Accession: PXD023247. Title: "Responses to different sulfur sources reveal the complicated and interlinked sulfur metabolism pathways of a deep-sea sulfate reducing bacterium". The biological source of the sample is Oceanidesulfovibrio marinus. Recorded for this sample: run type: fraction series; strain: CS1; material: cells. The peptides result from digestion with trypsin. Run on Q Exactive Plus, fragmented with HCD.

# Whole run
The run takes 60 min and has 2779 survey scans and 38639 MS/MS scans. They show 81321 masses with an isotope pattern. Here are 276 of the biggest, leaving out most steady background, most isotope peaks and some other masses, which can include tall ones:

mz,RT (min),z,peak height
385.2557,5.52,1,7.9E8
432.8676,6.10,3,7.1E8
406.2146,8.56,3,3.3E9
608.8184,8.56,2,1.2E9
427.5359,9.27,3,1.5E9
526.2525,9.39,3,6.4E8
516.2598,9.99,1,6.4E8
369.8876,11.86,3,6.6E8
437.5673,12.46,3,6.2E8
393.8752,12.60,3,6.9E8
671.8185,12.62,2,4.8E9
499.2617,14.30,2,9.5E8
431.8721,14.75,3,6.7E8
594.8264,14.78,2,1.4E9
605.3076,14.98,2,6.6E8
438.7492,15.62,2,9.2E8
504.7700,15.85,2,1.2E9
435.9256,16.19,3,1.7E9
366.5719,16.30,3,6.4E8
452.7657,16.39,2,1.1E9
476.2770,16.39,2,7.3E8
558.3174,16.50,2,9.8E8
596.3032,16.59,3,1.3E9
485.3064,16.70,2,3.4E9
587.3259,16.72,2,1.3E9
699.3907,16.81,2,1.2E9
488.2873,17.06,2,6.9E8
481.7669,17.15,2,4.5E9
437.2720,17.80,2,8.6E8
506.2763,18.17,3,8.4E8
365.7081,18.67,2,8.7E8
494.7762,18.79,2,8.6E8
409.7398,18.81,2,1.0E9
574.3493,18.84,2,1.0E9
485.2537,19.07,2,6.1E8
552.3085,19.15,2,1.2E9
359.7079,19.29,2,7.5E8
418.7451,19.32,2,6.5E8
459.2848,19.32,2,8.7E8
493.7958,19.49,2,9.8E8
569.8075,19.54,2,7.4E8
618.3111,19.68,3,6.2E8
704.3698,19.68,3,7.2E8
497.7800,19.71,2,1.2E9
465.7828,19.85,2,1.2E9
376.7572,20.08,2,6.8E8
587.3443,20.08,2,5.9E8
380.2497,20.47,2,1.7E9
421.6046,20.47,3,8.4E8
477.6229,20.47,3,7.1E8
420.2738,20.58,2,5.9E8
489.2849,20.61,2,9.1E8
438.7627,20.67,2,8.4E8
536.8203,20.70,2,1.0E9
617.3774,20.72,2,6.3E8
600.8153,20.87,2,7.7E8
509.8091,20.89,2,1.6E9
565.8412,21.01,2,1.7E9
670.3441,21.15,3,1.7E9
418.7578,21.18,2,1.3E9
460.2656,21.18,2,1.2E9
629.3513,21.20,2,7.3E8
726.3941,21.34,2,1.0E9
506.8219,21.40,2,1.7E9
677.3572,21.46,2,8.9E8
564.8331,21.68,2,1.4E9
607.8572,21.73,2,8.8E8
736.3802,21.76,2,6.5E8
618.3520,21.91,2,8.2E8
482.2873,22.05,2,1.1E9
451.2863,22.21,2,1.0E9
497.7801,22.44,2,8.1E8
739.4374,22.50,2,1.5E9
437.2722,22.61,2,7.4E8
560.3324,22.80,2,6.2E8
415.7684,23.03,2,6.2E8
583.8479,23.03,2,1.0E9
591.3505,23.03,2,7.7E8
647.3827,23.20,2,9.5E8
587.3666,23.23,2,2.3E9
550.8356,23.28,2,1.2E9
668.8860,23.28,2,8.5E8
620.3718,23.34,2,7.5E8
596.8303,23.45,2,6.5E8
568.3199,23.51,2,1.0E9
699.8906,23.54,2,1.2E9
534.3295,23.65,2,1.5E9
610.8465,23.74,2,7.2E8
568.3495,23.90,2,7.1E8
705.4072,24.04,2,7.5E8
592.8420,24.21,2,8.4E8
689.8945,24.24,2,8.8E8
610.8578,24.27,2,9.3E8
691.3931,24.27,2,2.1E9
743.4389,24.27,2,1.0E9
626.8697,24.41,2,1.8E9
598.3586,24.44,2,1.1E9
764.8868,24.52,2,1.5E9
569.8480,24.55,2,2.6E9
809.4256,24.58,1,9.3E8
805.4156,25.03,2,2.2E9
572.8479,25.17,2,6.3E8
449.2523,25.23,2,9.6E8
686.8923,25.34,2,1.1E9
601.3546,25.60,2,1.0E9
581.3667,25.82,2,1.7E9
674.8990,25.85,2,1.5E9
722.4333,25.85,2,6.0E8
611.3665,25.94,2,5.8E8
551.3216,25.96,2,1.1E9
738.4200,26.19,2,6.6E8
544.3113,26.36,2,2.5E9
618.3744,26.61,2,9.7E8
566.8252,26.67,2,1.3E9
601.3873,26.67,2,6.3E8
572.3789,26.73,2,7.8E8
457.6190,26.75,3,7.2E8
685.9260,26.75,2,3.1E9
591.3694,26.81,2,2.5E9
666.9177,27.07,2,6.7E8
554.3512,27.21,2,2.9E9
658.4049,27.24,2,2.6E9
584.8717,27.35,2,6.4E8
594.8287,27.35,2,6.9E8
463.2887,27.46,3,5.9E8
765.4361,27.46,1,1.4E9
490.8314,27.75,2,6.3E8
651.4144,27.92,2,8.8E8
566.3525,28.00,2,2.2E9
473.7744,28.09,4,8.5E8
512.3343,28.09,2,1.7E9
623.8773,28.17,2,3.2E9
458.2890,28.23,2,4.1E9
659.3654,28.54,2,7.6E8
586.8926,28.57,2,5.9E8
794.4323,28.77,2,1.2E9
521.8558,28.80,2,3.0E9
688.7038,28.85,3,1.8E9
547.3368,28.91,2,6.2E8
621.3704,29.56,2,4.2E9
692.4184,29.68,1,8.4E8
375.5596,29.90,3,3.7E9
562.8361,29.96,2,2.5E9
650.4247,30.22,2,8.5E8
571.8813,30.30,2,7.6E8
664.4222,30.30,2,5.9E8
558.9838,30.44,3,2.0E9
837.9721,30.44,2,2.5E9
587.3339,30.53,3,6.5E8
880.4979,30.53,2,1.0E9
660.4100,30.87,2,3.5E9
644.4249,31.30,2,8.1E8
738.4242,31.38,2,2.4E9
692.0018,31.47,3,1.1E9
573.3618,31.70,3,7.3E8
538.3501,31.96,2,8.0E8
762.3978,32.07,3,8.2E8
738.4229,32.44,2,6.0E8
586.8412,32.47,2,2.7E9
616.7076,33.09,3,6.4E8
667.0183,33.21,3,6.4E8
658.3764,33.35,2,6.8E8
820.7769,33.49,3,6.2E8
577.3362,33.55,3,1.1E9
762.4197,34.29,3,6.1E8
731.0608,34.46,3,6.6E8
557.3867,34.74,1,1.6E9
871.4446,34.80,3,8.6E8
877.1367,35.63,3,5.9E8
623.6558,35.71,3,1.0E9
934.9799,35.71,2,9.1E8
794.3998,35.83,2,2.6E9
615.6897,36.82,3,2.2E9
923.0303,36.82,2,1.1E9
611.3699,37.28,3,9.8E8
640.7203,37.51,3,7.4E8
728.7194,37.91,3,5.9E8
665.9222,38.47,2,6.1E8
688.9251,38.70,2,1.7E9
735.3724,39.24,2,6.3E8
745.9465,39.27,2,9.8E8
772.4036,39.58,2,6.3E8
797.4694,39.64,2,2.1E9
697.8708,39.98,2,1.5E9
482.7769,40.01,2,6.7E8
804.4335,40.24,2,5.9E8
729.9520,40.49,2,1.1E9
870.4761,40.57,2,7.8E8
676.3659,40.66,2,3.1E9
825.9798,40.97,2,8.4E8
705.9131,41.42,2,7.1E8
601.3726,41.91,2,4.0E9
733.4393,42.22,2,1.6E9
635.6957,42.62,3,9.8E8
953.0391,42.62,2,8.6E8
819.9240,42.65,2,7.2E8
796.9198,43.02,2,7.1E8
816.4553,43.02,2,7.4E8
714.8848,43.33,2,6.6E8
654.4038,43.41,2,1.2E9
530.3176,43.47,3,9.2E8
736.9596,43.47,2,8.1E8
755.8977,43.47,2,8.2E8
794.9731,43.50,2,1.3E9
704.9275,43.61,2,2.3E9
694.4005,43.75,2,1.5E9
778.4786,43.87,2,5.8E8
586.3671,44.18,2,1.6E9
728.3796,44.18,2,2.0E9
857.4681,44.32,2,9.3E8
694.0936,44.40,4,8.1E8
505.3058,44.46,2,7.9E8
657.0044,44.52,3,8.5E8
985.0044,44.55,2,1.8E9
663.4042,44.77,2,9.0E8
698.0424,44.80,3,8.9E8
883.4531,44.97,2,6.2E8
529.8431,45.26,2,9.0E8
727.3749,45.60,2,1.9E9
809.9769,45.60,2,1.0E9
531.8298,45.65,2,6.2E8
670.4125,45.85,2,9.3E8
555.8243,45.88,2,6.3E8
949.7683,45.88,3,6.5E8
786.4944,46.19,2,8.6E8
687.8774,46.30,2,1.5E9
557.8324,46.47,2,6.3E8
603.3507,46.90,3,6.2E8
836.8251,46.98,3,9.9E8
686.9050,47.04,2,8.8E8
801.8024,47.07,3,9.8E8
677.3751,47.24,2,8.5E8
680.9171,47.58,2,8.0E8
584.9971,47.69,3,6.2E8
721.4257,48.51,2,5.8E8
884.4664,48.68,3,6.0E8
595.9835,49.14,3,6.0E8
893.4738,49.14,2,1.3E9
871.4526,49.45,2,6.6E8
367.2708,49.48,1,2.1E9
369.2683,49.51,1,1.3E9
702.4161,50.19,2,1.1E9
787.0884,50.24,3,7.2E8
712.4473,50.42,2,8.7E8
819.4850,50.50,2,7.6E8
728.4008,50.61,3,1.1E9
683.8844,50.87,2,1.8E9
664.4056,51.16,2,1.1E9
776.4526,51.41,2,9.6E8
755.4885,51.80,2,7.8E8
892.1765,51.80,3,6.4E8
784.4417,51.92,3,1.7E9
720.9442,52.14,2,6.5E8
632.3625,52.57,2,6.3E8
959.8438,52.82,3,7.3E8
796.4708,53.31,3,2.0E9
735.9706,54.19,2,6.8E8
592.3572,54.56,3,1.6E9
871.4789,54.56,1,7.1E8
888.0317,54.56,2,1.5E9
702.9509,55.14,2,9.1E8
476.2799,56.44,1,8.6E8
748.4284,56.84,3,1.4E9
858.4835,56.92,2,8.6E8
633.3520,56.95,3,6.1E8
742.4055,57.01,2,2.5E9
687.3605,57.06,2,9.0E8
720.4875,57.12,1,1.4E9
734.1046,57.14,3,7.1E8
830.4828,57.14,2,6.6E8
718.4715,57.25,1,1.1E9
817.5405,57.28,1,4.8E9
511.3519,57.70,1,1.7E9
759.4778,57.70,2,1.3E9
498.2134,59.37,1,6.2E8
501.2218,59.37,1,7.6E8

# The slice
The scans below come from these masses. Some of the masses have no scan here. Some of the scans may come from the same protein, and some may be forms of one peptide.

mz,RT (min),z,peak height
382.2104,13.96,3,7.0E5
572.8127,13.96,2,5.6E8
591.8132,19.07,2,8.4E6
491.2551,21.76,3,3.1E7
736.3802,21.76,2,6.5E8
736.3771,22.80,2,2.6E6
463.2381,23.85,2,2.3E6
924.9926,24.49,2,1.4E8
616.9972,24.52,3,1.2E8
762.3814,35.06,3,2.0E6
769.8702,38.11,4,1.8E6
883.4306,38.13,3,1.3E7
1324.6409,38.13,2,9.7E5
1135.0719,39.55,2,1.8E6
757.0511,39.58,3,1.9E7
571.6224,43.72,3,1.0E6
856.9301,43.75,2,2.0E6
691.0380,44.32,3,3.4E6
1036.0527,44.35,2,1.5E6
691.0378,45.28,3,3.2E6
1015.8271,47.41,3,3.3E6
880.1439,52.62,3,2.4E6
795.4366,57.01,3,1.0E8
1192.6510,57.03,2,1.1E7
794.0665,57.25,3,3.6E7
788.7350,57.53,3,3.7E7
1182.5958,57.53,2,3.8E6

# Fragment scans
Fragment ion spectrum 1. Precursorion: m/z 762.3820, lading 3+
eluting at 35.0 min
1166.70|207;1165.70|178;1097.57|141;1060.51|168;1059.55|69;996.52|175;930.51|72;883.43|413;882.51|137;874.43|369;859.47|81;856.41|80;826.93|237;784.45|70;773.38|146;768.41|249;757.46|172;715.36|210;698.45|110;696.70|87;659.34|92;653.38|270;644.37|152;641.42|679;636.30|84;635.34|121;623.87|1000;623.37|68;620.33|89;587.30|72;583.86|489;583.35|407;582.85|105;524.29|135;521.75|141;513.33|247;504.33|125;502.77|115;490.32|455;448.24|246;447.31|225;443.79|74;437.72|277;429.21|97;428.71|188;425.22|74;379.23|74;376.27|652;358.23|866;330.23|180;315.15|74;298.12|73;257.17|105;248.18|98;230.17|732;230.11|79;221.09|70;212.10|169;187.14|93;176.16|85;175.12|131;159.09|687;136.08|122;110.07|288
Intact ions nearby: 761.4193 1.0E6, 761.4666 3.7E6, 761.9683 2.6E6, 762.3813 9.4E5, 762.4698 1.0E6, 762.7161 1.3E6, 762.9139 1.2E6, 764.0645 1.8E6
Matches:
1. [+229.1629]-AM[+15.9949]PNNTWQTLDDYNK[+229.1629] (prob. 99%)
Peaks accounted for: y1 376.27 | y2 490.32 | y3 653.38 | y4 768.41 | y5 883.43 | y6 996.52 | y7 1097.57 | b2 448.24 | b4 659.34 | b5 773.38 | b6 874.43 | b7 1060.51 | b6-H2O 856.41 | imm(Y) 136.08 | imm(W) 159.09 | whole tag 230.17

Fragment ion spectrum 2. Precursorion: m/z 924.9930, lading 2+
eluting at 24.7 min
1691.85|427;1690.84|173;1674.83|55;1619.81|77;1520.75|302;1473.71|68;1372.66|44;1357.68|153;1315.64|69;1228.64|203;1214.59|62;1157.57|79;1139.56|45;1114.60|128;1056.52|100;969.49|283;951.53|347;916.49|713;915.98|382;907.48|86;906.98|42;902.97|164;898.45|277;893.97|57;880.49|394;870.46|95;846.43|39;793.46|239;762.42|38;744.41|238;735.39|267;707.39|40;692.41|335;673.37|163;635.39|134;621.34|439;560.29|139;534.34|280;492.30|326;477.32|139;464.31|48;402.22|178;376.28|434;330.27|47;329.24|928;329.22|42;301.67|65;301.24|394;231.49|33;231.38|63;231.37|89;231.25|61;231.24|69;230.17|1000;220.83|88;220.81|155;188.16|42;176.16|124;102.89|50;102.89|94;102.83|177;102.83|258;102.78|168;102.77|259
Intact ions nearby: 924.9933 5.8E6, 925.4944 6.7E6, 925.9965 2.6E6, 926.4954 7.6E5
Matches:
1. [+229.1629]-VYENYASTGTGTK[+229.1629] (prob. 99%)
Peaks accounted for: y1 376.28 | y2 477.32 | y3 534.34 | y4 635.39 | y5 692.41 | y6 793.46 | y7 880.49 | y8 951.53 | y9 1114.60 | y10 1228.64 | y11 1357.68 | y12 1520.75 | b1 329.24 | b2 492.30 | b3 621.34 | b4 735.39 | b5 898.45 | b6 969.49 | b7 1056.52 | b8 1157.57 | b9 1214.59 | b10 1315.64 | b11 1372.66 | b12 1473.71 | b8-H2O 1139.56 | a1 301.24 | a2 464.31 | a4 707.39 | a5 870.46 | prec-H2O++ 915.98 | prec-NH3++ 916.49 | whole tag 230.17

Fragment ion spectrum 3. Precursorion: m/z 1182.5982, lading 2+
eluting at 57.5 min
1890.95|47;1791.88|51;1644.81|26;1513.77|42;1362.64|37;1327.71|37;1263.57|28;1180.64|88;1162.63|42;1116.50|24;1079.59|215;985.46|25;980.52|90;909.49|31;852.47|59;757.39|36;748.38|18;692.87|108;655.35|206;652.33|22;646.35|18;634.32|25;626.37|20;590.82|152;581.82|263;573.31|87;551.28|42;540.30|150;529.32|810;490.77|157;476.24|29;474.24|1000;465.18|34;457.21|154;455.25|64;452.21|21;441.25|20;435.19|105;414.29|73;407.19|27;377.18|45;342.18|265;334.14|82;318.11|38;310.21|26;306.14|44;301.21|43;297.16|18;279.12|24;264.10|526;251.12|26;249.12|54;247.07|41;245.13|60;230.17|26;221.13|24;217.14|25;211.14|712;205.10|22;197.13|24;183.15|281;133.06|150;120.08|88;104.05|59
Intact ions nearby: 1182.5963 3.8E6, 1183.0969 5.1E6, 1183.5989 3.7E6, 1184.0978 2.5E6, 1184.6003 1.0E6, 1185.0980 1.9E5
Matches:
1. [+229.1629]-AIDPPEGAVTFGEMFVPLMN (prob. 99%)
Peaks accounted for: y1 133.06 | y2 264.10 | y3 377.18 | y4 474.24 | y5 573.31 | b1 301.21 | b2 414.29 | b3 529.32 | b4 626.37 | b6 852.47 | b7 909.49 | b8 980.52 | b9 1079.59 | b10 1180.64 | b11 1327.71 | b13 1513.77 | b14 1644.81 | b15 1791.88 | b16 1890.95 | y2-NH3 247.07 | y4-NH3 457.21 | b10-H2O 1162.63 | internal PL-CO 183.15 | internal VP 197.13 | internal FG 205.10 | internal PL 211.14 | internal LM-CO 217.14 | internal TF-CO 221.13 | internal LM 245.13 | internal TF 249.12 | internal MF-CO 251.12 | internal MF 279.12 | internal TFG 306.14 | internal VPL 310.21 | internal GEM 318.11 | internal FGE 334.14 | internal PLM 342.18 | internal TFGE 435.19 | internal VPLM 441.25 | internal PPEGA 452.21 | internal FGEM 465.18 | internal PPEGAV 551.28 | imm(M) 104.05 | imm(F) 120.08 | whole tag 230.17

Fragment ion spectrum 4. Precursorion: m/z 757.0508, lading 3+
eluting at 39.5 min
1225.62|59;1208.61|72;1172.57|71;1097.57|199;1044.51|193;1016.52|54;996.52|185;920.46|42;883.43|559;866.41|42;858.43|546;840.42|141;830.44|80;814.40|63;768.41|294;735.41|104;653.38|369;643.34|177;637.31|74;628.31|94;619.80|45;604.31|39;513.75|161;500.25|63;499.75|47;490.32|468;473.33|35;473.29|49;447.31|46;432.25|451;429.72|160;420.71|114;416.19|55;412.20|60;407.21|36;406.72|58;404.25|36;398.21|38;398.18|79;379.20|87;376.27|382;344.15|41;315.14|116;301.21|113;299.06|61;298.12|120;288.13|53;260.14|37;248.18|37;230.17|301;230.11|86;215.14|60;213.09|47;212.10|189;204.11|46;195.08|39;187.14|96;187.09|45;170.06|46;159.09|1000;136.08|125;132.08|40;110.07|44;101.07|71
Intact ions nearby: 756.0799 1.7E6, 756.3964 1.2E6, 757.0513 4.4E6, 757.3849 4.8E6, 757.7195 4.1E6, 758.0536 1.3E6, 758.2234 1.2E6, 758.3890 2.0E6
Relative to scan 1, the neutral mass is about 15.99 Da lighter. Shared peaks include scan 1's y1, y2, y3, y4, y5, y6 and y7. Moved by the same mass: scan 1's b2 to 432.25, b4 to 643.34, b6 to 858.43, b7 to 1044.51.
Matches:
1. [+229.1629]-AMPNNTWQTLDDYNK[+229.1629] (prob. 99%)
Peaks accounted for: y1 376.27 | y2 490.32 | y3 653.38 | y4 768.41 | y5 883.43 | y6 996.52 | y7 1097.57 | y8 1225.62 | b1 301.21 | b2 432.25 | b4 643.34 | b6 858.43 | b7 1044.51 | b8 1172.57 | y2-NH3 473.29 | y5-NH3 866.41 | y8-NH3 1208.61 | y8-H2O++ 604.31 | b6-H2O 840.42 | a2 404.25 | a6 830.44 | a7 1016.52 | internal TL-CO 187.14 | internal PN 212.10 | internal TL 215.14 | internal QT 230.11 | internal TW-CO 260.14 | internal TW 288.13 | internal WQ 315.14 | internal LDD 344.15 | internal TWQ-H2O 398.18 | internal TWQ 416.19 | imm(Q) 101.07 | imm(Y) 136.08 | imm(W) 159.09 | whole tag 230.17

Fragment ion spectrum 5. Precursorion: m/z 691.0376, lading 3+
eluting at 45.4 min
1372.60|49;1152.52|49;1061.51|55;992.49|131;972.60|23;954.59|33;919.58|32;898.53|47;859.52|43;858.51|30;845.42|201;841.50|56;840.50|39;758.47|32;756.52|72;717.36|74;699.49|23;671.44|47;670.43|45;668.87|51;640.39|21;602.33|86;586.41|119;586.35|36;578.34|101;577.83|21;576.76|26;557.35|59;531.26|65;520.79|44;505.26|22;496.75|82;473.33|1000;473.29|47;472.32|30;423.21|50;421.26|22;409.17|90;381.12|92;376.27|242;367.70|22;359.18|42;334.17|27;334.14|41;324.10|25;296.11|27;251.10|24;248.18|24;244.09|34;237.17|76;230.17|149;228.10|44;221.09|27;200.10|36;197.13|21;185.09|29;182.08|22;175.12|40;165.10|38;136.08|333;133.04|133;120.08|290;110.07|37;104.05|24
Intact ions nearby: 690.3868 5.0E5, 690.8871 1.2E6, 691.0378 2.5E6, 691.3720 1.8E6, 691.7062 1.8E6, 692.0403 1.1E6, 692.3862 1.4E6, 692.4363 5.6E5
Matches:
1. [+229.1629]-ATAEN[+0.9840]QFC[+57.0215]YGLLPK[+229.1629] (prob. 99%)
Peaks accounted for: y1 376.27 | y2 473.33 | y2++ 237.17 | y3 586.41 | y4 699.49 | y5 756.52 | y6 919.58 | b3 473.29 | b4 602.33 | b5 717.36 | b6 845.42 | b7 992.49 | b8 1152.52 | b10 1372.60 | internal YG 221.09 | internal N[+0.9840]Q 244.09 | internal C[+57.0215]Y-CO 296.11 | internal C[+57.0215]Y 324.10 | internal YGL 334.17 | internal C[+57.0215]YG 381.12 | imm(F) 120.08 | imm(C(cam)) 133.04 | imm(Y) 136.08 | whole tag 230.17

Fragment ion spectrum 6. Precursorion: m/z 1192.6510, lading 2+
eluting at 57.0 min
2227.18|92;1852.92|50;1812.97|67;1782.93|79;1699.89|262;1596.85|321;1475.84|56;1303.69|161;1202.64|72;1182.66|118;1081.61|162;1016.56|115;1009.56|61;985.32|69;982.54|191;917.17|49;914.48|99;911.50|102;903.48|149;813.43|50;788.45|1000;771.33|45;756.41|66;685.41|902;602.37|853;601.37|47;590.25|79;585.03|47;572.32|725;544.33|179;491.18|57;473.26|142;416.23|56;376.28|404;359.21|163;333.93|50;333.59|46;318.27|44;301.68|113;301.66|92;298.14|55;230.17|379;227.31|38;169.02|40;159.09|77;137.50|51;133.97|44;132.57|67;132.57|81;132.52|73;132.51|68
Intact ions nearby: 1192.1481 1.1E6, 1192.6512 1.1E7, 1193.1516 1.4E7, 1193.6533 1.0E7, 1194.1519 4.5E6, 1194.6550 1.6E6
Matches:
1. [+229.1629]-EGGVLPEAVTWLDWPEK[+229.1629] (prob. 99%)
Peaks accounted for: y1 376.28 | y3 602.37 | y4 788.45 | y5 903.48 | y6 1016.56 | y7 1202.64 | y8 1303.69 | y12 1699.89 | y13 1812.97 | b1 359.21 | b2 416.23 | b3 473.26 | b4 572.32 | b5 685.41 | b7 911.50 | b8 982.54 | b9 1081.61 | b10 1182.66 | b13 1596.85 | b14 1782.93 | a4 544.33 | internal PEA 298.14 | imm(W) 159.09 | whole tag 230.17

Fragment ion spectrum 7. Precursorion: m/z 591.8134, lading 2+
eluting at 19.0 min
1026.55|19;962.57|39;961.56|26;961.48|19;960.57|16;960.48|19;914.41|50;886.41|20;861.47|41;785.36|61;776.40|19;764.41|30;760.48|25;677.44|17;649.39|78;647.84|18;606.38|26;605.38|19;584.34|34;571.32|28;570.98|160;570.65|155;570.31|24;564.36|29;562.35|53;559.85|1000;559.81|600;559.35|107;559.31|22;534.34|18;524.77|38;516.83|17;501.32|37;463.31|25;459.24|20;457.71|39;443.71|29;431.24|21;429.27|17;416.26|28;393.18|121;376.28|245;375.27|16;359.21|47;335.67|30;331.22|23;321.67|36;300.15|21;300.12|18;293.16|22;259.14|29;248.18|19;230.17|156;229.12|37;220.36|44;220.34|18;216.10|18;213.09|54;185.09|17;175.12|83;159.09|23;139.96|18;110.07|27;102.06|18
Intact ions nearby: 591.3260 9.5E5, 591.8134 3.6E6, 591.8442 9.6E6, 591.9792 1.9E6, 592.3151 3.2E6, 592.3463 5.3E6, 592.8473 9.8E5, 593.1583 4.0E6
Matches:
1. [+229.1629]-GAAM[+15.9949]LSMTR (prob. 65%)
2. [+229.1629]-GAAMLSM[+15.9949]TR (prob. 25%)
Peaks accounted for (first sequence): y1 175.12 | b3 429.27 | b6 776.40 | y2-NH3 259.14 | prec-CH4SO++ 559.81 | whole tag 230.17

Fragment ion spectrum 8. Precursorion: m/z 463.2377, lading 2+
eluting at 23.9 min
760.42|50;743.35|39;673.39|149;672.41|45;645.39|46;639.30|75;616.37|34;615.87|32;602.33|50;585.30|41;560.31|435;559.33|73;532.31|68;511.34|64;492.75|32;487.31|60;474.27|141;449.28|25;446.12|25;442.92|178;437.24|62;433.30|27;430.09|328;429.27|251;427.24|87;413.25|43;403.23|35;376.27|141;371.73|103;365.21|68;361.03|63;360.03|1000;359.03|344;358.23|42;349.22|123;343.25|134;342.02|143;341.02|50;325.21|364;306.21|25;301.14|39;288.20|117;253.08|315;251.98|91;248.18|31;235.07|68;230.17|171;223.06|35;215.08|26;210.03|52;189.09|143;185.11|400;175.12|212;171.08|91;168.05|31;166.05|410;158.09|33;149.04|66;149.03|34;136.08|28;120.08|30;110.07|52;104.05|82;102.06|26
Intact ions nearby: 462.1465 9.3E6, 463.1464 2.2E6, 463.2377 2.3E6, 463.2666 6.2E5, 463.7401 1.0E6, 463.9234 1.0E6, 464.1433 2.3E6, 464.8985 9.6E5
Matches:
1. [+229.1629]-GAAMLSM[+15.9949] (prob. 99%)
Peaks accounted for: y1 166.05 | y2 253.08 | b2 358.23 | b3 429.27 | b4 560.31 | b5 673.39 | b6 760.42 | y1-CH4SO 102.06 | y2-CH4SO 189.09 | y2-H2O 235.07 | a4 532.31 | a5 645.39 | imm(M) 104.05 | whole tag 230.17

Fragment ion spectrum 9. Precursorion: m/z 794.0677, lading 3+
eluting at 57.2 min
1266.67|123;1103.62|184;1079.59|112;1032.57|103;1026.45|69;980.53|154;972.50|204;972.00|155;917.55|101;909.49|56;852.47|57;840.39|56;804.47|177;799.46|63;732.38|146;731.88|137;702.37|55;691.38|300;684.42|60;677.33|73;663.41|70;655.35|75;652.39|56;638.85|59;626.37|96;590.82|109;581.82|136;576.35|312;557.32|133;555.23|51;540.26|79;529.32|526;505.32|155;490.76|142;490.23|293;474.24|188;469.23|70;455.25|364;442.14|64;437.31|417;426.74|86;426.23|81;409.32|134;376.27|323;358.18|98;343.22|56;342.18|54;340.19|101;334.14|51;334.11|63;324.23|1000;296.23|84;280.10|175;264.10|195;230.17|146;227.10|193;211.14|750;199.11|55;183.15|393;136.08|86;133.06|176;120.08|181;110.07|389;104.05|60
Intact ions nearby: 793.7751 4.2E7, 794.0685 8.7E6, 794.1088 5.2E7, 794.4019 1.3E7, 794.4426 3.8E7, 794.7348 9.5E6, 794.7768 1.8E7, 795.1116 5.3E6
Matches:
1. [+229.1629]-AIDPPEGAVTFGEMFVPLM[+15.9949]N (prob. 50%)
2. [+229.1629]-AIDPPEGAVTFGEM[+15.9949]FVPLMN (prob. 40%)
Peaks accounted for (first sequence): y1 133.06 | y2 280.10 | y4 490.23 | b3 529.32 | b4 626.37 | b6 852.47 | b7 909.49 | b8 980.53 | b9 1079.59 | y4-CH4SO 426.23 | imm(M) 104.05 | imm(F) 120.08 | whole tag 230.17

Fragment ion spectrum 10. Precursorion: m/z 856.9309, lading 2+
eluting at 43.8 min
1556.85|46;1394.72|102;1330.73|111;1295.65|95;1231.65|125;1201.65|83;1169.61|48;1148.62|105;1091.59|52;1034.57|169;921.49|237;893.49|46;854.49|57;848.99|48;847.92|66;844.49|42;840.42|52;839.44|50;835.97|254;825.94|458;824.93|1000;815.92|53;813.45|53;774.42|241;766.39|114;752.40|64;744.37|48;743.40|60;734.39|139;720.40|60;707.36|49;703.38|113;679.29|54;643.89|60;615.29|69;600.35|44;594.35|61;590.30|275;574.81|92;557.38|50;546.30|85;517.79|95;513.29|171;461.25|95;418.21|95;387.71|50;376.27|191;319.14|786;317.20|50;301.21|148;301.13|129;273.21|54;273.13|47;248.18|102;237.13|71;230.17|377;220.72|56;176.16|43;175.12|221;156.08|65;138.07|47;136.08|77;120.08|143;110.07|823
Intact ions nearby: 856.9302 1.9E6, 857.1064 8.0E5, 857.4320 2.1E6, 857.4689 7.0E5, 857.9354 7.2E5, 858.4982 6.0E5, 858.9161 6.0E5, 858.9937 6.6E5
Matches:
1. [+229.1629]-SGTDIAFLGGM[+15.9949]VHY (prob. 99%)
Peaks accounted for: y2 319.14 | y3 418.21 | y6 679.29 | b1 317.20 | b4 590.30 | b5 703.38 | b6 774.42 | b7 921.49 | b8 1034.57 | b9 1091.59 | b10 1148.62 | b11 1295.65 | b12 1394.72 | b13++ 766.39 | y2-H2O 301.13 | y6-CH4SO 615.29 | b11-CH4SO 1231.65 | a7 893.49 | prec-CH4SO++ 824.93 | prec-H2O++ 847.92 | internal VH 237.13 | imm(H) 110.07 | imm(F) 120.08 | imm(Y) 136.08 | whole tag 230.17

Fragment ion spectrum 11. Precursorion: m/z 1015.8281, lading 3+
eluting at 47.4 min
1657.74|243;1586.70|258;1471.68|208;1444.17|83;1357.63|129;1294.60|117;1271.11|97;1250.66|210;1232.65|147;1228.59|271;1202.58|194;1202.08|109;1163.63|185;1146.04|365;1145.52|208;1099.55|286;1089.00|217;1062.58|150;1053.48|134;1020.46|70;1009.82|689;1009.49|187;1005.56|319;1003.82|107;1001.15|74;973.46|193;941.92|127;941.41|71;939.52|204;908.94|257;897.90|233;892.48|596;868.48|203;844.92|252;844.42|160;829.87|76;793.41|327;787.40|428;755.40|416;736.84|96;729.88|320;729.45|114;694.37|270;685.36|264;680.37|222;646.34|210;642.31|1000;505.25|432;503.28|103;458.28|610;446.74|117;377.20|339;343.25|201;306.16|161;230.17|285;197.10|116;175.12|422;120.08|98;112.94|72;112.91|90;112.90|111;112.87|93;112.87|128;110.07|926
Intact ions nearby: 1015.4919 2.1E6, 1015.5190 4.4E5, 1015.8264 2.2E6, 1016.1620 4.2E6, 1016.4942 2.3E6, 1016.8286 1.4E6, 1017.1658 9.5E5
Matches:
1. [+229.1629]-LDGMFVLGTSHADNEEC[+57.0215]ALIHQAMR selected as M+1 (prob. 99%)
Peaks accounted for: y1 175.12 | y2 306.16 | y3 377.20 | y4 505.25 | y5 642.31 | y6 755.40 | y7 868.48 | y8 939.52 | y9 1099.55 | y10 1228.59 | y11 1357.63 | y12 1471.68 | y13 1586.70 | y14 1657.74 | y15++ 897.90 | y16++ 941.41 | y18++ 1020.46 | b1 343.25 | b2 458.28 | b4 646.34 | b5 793.41 | b6 892.48 | b7 1005.56 | b8 1062.58 | b9 1163.63 | b10 1250.66 | b11++ 694.37 | b12++ 729.88 | b13++ 787.40 | b14++ 844.42 | b15++ 908.94 | b16++ 973.46 | b17++ 1053.48 | b18++ 1089.00 | b20++ 1202.08 | b10-H2O 1232.65 | b11-H2O++ 685.36 | prec-H2O+++ 1009.49 | prec-NH3+++ 1009.82 | imm(H) 110.07 | imm(F) 120.08 | whole tag 230.17 | b14++ M+1 844.92 | y16++ M+1 941.92 | b20++ M+1 1202.58

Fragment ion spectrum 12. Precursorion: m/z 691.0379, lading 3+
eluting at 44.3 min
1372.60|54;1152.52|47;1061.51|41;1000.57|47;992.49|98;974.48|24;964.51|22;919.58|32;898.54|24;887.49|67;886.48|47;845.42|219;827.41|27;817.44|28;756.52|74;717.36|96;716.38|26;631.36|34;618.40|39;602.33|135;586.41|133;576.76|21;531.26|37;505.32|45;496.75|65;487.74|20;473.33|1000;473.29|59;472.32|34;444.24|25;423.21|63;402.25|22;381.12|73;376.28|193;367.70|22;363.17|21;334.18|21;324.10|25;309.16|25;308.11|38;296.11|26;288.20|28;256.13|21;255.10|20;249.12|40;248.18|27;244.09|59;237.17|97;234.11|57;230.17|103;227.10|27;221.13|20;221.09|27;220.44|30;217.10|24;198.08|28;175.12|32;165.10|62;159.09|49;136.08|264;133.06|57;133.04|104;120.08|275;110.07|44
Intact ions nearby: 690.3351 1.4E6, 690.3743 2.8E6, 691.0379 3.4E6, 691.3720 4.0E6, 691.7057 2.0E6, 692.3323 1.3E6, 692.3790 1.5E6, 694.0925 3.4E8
The same precursor as scan 5. Shared peaks include scan 5's b8, b10, y1, y2, y2++, y3, y5 and y6.
Matches:
1. [+229.1629]-ATAEN[+0.9840]QFC[+57.0215]YGLLPK[+229.1629] (prob. 80%)
2. [+229.1629]-ATAENQ[+0.9840]FC[+57.0215]YGLLPK[+229.1629] (prob. 15%)
Peaks accounted for (first sequence): y1 376.28 | y2 473.33 | y2++ 237.17 | y3 586.41 | y5 756.52 | y6 919.58 | b2 402.25 | b3 473.29 | b4 602.33 | b5 717.36 | b6 845.42 | b7 992.49 | b8 1152.52 | b10 1372.60 | b6-H2O 827.41 | b7-H2O 974.48 | internal YG 221.09 | internal N[+0.9840]Q 244.09 | internal C[+57.0215]Y-CO 296.11 | internal FC[+57.0215] 308.11 | internal C[+57.0215]Y 324.10 | internal YGL 334.18 | internal C[+57.0215]YG 381.12 | imm(F) 120.08 | imm(C(cam)) 133.04 | imm(Y) 136.08 | whole tag 230.17

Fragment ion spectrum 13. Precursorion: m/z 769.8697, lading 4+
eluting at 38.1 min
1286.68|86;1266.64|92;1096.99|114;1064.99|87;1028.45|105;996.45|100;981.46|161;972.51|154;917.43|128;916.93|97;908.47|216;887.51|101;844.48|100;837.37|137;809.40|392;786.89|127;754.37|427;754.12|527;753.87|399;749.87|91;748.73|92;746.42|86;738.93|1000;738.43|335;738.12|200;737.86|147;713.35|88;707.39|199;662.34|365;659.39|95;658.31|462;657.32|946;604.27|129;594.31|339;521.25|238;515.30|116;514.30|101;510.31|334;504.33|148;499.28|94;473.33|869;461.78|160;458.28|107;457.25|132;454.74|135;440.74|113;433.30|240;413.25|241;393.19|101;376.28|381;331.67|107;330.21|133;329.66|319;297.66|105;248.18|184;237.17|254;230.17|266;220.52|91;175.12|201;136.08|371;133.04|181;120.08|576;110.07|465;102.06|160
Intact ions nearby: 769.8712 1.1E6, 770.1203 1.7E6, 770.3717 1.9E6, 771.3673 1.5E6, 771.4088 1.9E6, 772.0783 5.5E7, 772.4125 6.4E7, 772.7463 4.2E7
Matches:
1. [+229.1629]-LDGM[+15.9949]FVLGTSHADNEEC[+57.0215]ALIHQAM[+15.9949]R (prob. 99%)
Peaks accounted for: y1 175.12 | y3 393.19 | y4 521.25 | y5 658.31 | y5++ 329.66 | y14++ 837.37 | y15+++ 604.27 | y18++ 1028.45 | b2 458.28 | b3 515.30 | b4 662.34 | b5 809.40 | b6 908.47 | b15++ 916.93 | b16++ 981.46 | b18++ 1096.99 | y4-CH4SO 457.25 | y5-CH4SO 594.31 | y5-CH4SO++ 297.66 | y6-CH4SO 707.39 | y6-NH3 754.37 | y18-CH4SO++ 996.45 | prec-CH4SO++++ 753.87 | imm(E) 102.06 | imm(H) 110.07 | imm(F) 120.08 | imm(C(cam)) 133.04 | whole tag 230.17 | prec-CH4SO++++ M+1 754.12 | b15++ M+1 917.43

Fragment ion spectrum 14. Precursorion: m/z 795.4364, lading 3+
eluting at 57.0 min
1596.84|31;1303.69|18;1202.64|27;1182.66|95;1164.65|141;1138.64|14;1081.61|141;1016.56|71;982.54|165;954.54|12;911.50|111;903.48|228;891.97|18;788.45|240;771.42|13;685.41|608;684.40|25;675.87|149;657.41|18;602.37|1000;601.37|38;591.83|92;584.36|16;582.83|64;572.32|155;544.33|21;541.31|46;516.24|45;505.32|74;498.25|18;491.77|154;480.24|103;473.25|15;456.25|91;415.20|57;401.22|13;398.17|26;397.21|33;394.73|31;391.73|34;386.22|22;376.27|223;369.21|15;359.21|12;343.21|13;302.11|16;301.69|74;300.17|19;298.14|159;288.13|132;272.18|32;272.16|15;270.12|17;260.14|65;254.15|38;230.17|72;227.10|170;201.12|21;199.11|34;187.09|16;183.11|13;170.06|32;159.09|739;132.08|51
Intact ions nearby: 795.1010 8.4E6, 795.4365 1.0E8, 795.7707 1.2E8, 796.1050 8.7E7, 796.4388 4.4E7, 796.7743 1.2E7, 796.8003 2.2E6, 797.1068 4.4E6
Same neutral mass as scan 6, at another charge and at about the same time. The peaks in common include scan 6's b13, y1, y3, y4, y5, y6, y7 and y8.
Matches:
1. [+229.1629]-EGGVLPEAVTWLDWPEK[+229.1629] (prob. 99%)
Peaks accounted for: y1 376.27 | y2 505.32 | y3 602.37 | y3++ 301.69 | y4 788.45 | y4++ 394.73 | y5 903.48 | y6 1016.56 | y7 1202.64 | y8 1303.69 | b1 359.21 | b3 473.25 | b4 572.32 | b5 685.41 | b7 911.50 | b8 982.54 | b9 1081.61 | b10 1182.66 | b13 1596.84 | y3-H2O 584.36 | y4-NH3 771.42 | y4-NH3++ 386.22 | b10-H2O 1164.65 | a4 544.33 | a5 657.41 | a8 954.54 | internal VT-H2O 183.11 | internal PE-CO 199.11 | internal VT 201.12 | internal PE 227.10 | internal AVT-H2O 254.15 | internal TW-CO 260.14 | internal TW-H2O 270.12 | internal AVT 272.16 | internal WL-CO 272.18 | internal TW 288.13 | internal PEA 298.14 | internal WL 300.17 | internal DW 302.11 | internal PEAV 397.21 | internal TWL 401.22 | internal WLD 415.20 | internal PEAVT 498.25 | internal TWLD 516.24 | imm(W) 159.09 | whole tag 230.17

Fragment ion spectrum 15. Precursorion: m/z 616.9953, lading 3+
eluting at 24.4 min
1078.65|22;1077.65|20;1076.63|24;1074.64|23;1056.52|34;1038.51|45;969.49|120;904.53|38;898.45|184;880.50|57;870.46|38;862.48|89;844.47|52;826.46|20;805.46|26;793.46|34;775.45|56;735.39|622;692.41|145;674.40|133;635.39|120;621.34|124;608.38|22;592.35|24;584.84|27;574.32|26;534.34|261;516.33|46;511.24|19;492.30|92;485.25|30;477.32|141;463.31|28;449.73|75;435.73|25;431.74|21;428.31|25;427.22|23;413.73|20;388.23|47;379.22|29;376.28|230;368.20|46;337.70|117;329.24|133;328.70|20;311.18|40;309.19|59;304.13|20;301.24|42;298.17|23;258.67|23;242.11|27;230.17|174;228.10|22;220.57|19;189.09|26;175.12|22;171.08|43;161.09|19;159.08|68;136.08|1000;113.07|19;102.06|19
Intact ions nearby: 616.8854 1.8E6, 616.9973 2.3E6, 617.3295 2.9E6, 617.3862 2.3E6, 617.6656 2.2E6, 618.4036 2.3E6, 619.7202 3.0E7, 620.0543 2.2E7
The same neutral mass as scan 2, in a different charge state and at about the same time. Recurring here: scan 2's b7, y1, y2, y3, y4, y5, y6 and y7.
Matches:
1. [+229.1629]-VYENYASTGTGTK[+229.1629] (prob. 99%)
Peaks accounted for: y1 376.28 | y2 477.32 | y3 534.34 | y4 635.39 | y5 692.41 | y6 793.46 | y7 880.50 | b1 329.24 | b2 492.30 | b3 621.34 | b4 735.39 | b5 898.45 | b6 969.49 | b7 1056.52 | y3-H2O 516.33 | y3-H2O++ 258.67 | y4-H2O++ 309.19 | y5-H2O 674.40 | y5-H2O++ 337.70 | y6-H2O 775.45 | y6-H2O++ 388.23 | y7-H2O 862.48 | y7-H2O++ 431.74 | b7-H2O 1038.51 | a1 301.24 | a5 870.46 | internal AS 159.08 | internal ST-CO 161.09 | internal ST-H2O 171.08 | internal ST 189.09 | imm(E) 102.06 | imm(Y) 136.08 | whole tag 230.17

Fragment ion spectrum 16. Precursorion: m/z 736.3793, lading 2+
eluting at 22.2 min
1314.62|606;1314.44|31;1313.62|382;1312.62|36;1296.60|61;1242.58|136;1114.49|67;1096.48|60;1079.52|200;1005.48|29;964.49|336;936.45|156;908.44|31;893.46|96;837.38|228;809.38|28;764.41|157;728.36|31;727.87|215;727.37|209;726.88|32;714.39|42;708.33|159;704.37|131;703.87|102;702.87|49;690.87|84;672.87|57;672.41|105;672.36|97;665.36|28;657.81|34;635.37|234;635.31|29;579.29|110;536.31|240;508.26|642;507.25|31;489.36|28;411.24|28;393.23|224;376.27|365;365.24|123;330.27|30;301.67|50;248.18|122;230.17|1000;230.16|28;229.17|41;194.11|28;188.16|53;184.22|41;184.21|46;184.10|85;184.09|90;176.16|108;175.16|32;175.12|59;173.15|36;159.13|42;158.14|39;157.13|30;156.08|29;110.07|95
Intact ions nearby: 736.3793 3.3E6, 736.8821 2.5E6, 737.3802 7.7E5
Matches:
1. [+229.1629]-YDAEEVC[+57.0215]K[+229.1629] (prob. 99%)
Peaks accounted for: y1 376.27 | y2 536.31 | y3 635.37 | y4 764.41 | y5 893.46 | y6 964.49 | y7 1079.52 | b1 393.23 | b2 508.26 | b3 579.29 | b4 708.33 | b5 837.38 | b6 936.45 | b7 1096.48 | a1 365.24 | a5 809.38 | prec-H2O++ 727.37 | whole tag 230.17 | prec-H2O++ M+1 727.87

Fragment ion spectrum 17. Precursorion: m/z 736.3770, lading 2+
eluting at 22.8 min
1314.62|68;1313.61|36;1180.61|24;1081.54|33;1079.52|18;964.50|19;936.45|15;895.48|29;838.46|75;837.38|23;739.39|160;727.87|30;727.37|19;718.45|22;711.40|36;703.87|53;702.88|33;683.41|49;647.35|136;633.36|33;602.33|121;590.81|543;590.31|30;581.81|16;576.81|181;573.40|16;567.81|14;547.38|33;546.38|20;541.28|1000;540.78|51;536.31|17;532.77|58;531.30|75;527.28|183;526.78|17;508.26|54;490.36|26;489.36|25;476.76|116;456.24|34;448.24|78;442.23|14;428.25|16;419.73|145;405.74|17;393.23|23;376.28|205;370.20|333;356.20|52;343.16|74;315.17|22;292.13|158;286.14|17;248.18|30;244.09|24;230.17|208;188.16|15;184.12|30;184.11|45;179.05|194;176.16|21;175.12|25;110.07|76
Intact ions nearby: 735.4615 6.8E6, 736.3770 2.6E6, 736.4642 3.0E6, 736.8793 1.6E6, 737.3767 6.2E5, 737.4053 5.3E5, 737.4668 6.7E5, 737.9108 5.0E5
Same precursor as scan 16. Shared peaks include that scan's b1, b2, b5, b6, y1, y2, y6 and y7.
Matches:
1. [+229.1629]-YDAEEVC[+57.0215]K[+229.1629] (prob. 90%)
Peaks accounted for: y1 376.28 | y2 536.31 | y6 964.50 | y7 1079.52 | b1 393.23 | b2 508.26 | b5 837.38 | b6 936.45 | prec-H2O++ 727.37 | prec-NH3++ 727.87 | whole tag 230.17

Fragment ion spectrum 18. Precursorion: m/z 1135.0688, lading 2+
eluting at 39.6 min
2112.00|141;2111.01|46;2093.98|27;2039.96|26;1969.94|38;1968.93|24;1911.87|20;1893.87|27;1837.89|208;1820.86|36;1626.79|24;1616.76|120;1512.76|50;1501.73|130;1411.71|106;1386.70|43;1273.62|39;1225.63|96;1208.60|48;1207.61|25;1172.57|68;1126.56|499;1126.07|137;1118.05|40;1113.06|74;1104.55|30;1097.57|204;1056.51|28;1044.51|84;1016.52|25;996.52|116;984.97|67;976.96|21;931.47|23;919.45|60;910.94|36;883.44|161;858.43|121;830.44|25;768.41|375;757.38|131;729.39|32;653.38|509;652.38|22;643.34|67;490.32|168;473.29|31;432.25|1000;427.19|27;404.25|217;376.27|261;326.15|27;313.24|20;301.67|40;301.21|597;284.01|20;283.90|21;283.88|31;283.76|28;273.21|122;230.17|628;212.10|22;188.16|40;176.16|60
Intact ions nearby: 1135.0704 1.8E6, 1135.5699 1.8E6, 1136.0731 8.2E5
The same neutral mass as scan 4, at another charge and at about the same time. Recurring here: that scan's y1, y2, y3, y4, y5, y6, y7 and y8.
Matches:
1. [+229.1629]-AMPNNTWQTLDDYNK[+229.1629] (prob. 99%)
Peaks accounted for: y1 376.27 | y2 490.32 | y3 653.38 | y4 768.41 | y5 883.44 | y6 996.52 | y7 1097.57 | y8 1225.63 | y9 1411.71 | y10 1512.76 | y11 1626.79 | y13 1837.89 | y13++ 919.45 | y14 1968.93 | y14++ 984.97 | b1 301.21 | b2 432.25 | b4 643.34 | b5 757.38 | b6 858.43 | b7 1044.51 | b8 1172.57 | b9 1273.62 | b10 1386.70 | b11 1501.73 | b12 1616.76 | b14 1893.87 | y2-NH3 473.29 | y8-H2O 1207.61 | y8-NH3 1208.60 | y13-NH3 1820.86 | y13-NH3++ 910.94 | a1 273.21 | a2 404.25 | a5 729.39 | a6 830.44 | a7 1016.52 | prec-H2O++ 1126.07 | prec-NH3++ 1126.56 | internal PN 212.10 | internal PNN 326.15 | internal PNNT 427.19 | whole tag 230.17 | y14 M+1 1969.94

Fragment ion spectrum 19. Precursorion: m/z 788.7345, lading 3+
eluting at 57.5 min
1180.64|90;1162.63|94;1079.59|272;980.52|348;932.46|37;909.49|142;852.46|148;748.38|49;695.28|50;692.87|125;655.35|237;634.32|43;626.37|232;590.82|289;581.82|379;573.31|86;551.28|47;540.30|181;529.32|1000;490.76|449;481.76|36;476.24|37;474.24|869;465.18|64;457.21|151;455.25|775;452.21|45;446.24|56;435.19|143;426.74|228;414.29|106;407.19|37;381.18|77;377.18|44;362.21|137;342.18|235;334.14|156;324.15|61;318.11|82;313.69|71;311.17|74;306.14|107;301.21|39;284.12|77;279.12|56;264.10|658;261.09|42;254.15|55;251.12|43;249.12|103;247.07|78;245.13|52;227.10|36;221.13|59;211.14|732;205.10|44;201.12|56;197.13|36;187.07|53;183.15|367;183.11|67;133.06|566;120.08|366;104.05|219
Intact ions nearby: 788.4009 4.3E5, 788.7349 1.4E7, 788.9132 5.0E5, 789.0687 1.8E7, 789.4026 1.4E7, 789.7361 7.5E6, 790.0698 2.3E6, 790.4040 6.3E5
The same neutral mass as scan 3, in a different charge state and at about the same time. Recurring here: scan 3's b8, b9, b10, y1, y2, y3, y4 and y5.
Matches:
1. [+229.1629]-AIDPPEGAVTFGEMFVPLMN (prob. 99%)
Peaks accounted for: y1 133.06 | y2 264.10 | y3 377.18 | y4 474.24 | y5 573.31 | b1 301.21 | b2 414.29 | b3 529.32 | b4 626.37 | b6 852.46 | b7 909.49 | b8 980.52 | b9 1079.59 | b10 1180.64 | y2-NH3 247.07 | y4-NH3 457.21 | b10-H2O 1162.63 | internal VT-H2O 183.11 | internal PL-CO 183.15 | internal EG 187.07 | internal VP 197.13 | internal VT 201.12 | internal FG 205.10 | internal PL 211.14 | internal TF-CO 221.13 | internal PE 227.10 | internal LM 245.13 | internal TF 249.12 | internal MF-CO 251.12 | internal EM 261.09 | internal MF 279.12 | internal PEG 284.12 | internal TFG 306.14 | internal GEM 318.11 | internal PPE 324.15 | internal FGE 334.14 | internal PLM 342.18 | internal PPEG 381.18 | internal TFGE 435.19 | internal PPEGA 452.21 | internal FGEM 465.18 | internal PPEGAV 551.28 | imm(M) 104.05 | imm(F) 120.08

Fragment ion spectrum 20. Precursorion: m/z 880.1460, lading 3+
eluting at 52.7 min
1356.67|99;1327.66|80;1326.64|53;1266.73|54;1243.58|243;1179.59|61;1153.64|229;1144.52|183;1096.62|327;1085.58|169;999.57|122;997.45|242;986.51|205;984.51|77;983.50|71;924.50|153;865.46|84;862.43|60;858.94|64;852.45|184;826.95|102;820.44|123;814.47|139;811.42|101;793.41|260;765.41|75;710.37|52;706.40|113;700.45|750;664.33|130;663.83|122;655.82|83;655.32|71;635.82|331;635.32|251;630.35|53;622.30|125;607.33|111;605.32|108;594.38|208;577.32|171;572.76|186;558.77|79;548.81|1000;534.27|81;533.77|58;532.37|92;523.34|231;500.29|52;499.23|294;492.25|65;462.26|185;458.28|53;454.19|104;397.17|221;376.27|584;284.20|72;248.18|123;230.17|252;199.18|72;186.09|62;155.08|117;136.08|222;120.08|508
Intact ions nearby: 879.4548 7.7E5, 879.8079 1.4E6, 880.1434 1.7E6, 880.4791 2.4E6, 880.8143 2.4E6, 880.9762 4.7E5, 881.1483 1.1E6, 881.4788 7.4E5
Matches:
1. [+229.1629]-DYVVNYTNAGLIVGDGYAFK[+229.1629] selected as M+1 (prob. 90%)
Peaks accounted for: y1 376.27 | y2 523.34 | y3 594.38 | y5 814.47 | y7 986.51 | y8 1085.58 | b3 607.33 | b4 706.40 | b5 820.44 | b6 983.50 | b10 1326.64 | internal GLI 284.20 | imm(F) 120.08 | imm(Y) 136.08 | whole tag 230.17 | b6 M+1 984.51 | b10 M+1 1327.66

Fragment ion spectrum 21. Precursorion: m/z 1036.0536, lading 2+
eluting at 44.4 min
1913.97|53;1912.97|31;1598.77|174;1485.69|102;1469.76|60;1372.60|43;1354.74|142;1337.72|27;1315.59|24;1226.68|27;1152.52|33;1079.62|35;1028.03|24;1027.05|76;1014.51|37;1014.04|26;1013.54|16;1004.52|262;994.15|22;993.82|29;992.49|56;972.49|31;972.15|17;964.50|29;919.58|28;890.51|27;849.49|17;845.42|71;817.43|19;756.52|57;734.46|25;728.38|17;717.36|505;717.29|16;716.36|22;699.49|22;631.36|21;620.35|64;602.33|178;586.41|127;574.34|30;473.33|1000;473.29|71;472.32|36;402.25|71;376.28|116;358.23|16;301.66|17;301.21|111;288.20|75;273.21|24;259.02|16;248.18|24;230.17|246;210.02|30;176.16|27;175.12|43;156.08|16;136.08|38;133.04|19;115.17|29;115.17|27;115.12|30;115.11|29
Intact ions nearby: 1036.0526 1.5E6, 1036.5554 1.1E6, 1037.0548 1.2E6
Same neutral mass as scan 5, at another charge. Recurring here: that scan's b8, b10, y1, y2, y3, y4, y5 and y6.
Matches:
1. [+229.1629]-ATAEN[+0.9840]QFC[+57.0215]YGLLPK[+229.1629] (prob. 99%)
Peaks accounted for: y1 376.28 | y2 473.33 | y3 586.41 | y4 699.49 | y5 756.52 | y6 919.58 | y7 1079.62 | y8 1226.68 | y9 1354.74 | y10 1469.76 | b1 301.21 | b2 402.25 | b3 473.29 | b4 602.33 | b5 717.36 | b6 845.42 | b7 992.49 | b8 1152.52 | b9 1315.59 | b10 1372.60 | b11 1485.69 | b12 1598.77 | y9-NH3 1337.72 | a1 273.21 | a4 574.34 | a7 964.50 | prec-H2O++ 1027.05 | imm(C(cam)) 133.04 | imm(Y) 136.08 | whole tag 230.17

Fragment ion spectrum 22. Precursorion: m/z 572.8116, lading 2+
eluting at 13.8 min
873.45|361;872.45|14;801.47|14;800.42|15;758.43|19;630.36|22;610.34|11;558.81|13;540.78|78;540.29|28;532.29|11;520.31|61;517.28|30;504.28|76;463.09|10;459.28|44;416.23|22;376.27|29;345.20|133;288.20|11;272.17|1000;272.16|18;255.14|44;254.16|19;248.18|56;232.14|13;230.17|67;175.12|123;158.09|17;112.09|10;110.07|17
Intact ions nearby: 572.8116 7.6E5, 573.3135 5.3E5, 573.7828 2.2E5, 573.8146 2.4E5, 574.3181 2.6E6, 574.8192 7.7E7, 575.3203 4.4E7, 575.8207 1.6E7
Matches:
1. [+229.1629]-DATLQDPR (prob. 99%)
Peaks accounted for: y1 175.12 | y2 272.17 | y7 800.42 | b1 345.20 | b2 416.23 | b3 517.28 | b4 630.36 | b5 758.43 | b6 873.45 | y1-NH3 158.09 | y2-H2O 254.16 | y2-NH3 255.14 | imm(R-NH3) 112.09 | whole tag 230.17

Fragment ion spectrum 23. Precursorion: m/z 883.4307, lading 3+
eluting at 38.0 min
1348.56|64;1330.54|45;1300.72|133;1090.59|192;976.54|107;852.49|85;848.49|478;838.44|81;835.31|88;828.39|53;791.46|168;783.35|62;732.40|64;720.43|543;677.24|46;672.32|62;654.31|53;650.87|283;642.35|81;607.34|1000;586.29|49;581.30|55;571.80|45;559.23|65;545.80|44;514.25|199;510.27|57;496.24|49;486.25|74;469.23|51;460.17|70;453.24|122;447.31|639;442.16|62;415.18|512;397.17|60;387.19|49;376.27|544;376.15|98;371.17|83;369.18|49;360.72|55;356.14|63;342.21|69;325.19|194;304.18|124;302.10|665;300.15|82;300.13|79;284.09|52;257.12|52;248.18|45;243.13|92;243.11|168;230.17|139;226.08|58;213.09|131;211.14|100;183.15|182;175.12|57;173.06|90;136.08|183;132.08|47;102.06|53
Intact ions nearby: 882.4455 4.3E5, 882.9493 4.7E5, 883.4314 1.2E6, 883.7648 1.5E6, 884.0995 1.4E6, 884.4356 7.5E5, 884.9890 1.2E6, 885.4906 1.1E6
Matches:
1. DGELVGTEGDPDYPINQGALC[+57.0215]AK[+229.1629] (prob. 99%)
Peaks accounted for: y1 376.27 | y2 447.31 | y3 607.34 | y3++ 304.18 | y4 720.43 | y4++ 360.72 | y5 791.46 | y6 848.49 | y7 976.54 | y8 1090.59 | y8++ 545.80 | y10 1300.72 | y10++ 650.87 | y11++ 732.40 | y13++ 838.44 | b2 173.06 | b3 302.10 | b4 415.18 | b5 514.25 | b7 672.32 | b13 1348.56 | y10-NH3++ 642.35 | b3-H2O 284.09 | b4-H2O 397.17 | b5-H2O 496.24 | b7-H2O 654.31 | b8-H2O 783.35 | b13-H2O 1330.54 | a4 387.19 | a5 486.25 | internal PI-CO 183.15 | internal PI 211.14 | internal DP 213.09 | internal NQ 243.11 | internal EL 243.13 | internal QGA 257.12 | internal NQG 300.13 | internal GEL 300.15 | internal PIN 325.19 | internal NQGA 371.17 | internal PDY 376.15 | internal PINQ 453.24 | internal PINQG 510.27 | internal PINQGA 581.30 | internal PDYPI 586.29 | imm(E) 102.06 | imm(Y) 136.08 | whole tag 230.17

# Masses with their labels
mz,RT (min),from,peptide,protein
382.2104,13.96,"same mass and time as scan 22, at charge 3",[+229.1629]-DATLQDPR,fdnG
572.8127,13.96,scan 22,[+229.1629]-DATLQDPR,fdnG
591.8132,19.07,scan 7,[+229.1629]-GAAM[+15.9949]LSMTR (site uncertain),fdnG
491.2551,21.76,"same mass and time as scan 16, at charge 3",[+229.1629]-YDAEEVC[+57.0215]K[+229.1629],fdnG
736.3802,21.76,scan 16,[+229.1629]-YDAEEVC[+57.0215]K[+229.1629],fdnG
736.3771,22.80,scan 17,[+229.1629]-YDAEEVC[+57.0215]K[+229.1629],fdnG
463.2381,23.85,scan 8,[+229.1629]-GAAMLSM[+15.9949],fdnG
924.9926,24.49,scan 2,[+229.1629]-VYENYASTGTGTK[+229.1629],fdnG
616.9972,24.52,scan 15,[+229.1629]-VYENYASTGTGTK[+229.1629],fdnG
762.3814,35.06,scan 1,[+229.1629]-AM[+15.9949]PNNTWQTLDDYNK[+229.1629],fdnG
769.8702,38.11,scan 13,[+229.1629]-LDGM[+15.9949]FVLGTSHADNEEC[+57.0215]ALIHQAM[+15.9949]R,fdnG
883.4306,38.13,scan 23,DGELVGTEGDPDYPINQGALC[+57.0215]AK[+229.1629],fdnG
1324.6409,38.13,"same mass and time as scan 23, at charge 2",DGELVGTEGDPDYPINQGALC[+57.0215]AK[+229.1629],fdnG
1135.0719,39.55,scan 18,[+229.1629]-AMPNNTWQTLDDYNK[+229.1629],fdnG
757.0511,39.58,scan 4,[+229.1629]-AMPNNTWQTLDDYNK[+229.1629],fdnG
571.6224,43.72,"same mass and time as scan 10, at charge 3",[+229.1629]-SGTDIAFLGGM[+15.9949]VHY,fdnG
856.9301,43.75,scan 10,[+229.1629]-SGTDIAFLGGM[+15.9949]VHY,fdnG
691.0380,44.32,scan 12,[+229.1629]-ATAEN[+0.9840]QFC[+57.0215]YGLLPK[+229.1629] (site uncertain),fdnG
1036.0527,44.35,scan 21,[+229.1629]-ATAEN[+0.9840]QFC[+57.0215]YGLLPK[+229.1629],fdnG
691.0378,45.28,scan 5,[+229.1629]-ATAEN[+0.9840]QFC[+57.0215]YGLLPK[+229.1629],fdnG
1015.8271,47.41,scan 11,[+229.1629]-LDGMFVLGTSHADNEEC[+57.0215]ALIHQAMR selected as M+1,fdnG
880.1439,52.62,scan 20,[+229.1629]-DYVVNYTNAGLIVGDGYAFK[+229.1629] selected as M+1,fdnG
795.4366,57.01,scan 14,[+229.1629]-EGGVLPEAVTWLDWPEK[+229.1629],fdnG
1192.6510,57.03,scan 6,[+229.1629]-EGGVLPEAVTWLDWPEK[+229.1629],fdnG
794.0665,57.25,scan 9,[+229.1629]-AIDPPEGAVTFGEMFVPLM[+15.9949]N (site uncertain),fdnG
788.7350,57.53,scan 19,[+229.1629]-AIDPPEGAVTFGEMFVPLMN,fdnG
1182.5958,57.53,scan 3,[+229.1629]-AIDPPEGAVTFGEMFVPLMN,fdnG

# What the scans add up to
- Scans 1, 2, 3, 4, 5, 6, 7, 8, 9, 10, 11, 12, 13, 14, 15, 16, 17, 18, 19, 20, 21, 22 and 23: 13 peptides of Formate dehydrogenase-N subunit alpha (fdnG, A0ABX6NIA5). These scans cover residues 65-96, 151-175, 269-282, 292-311, 343-350, 382-394, 461-475, 509-522, 629-648 and 657-681 of its 1012 residues.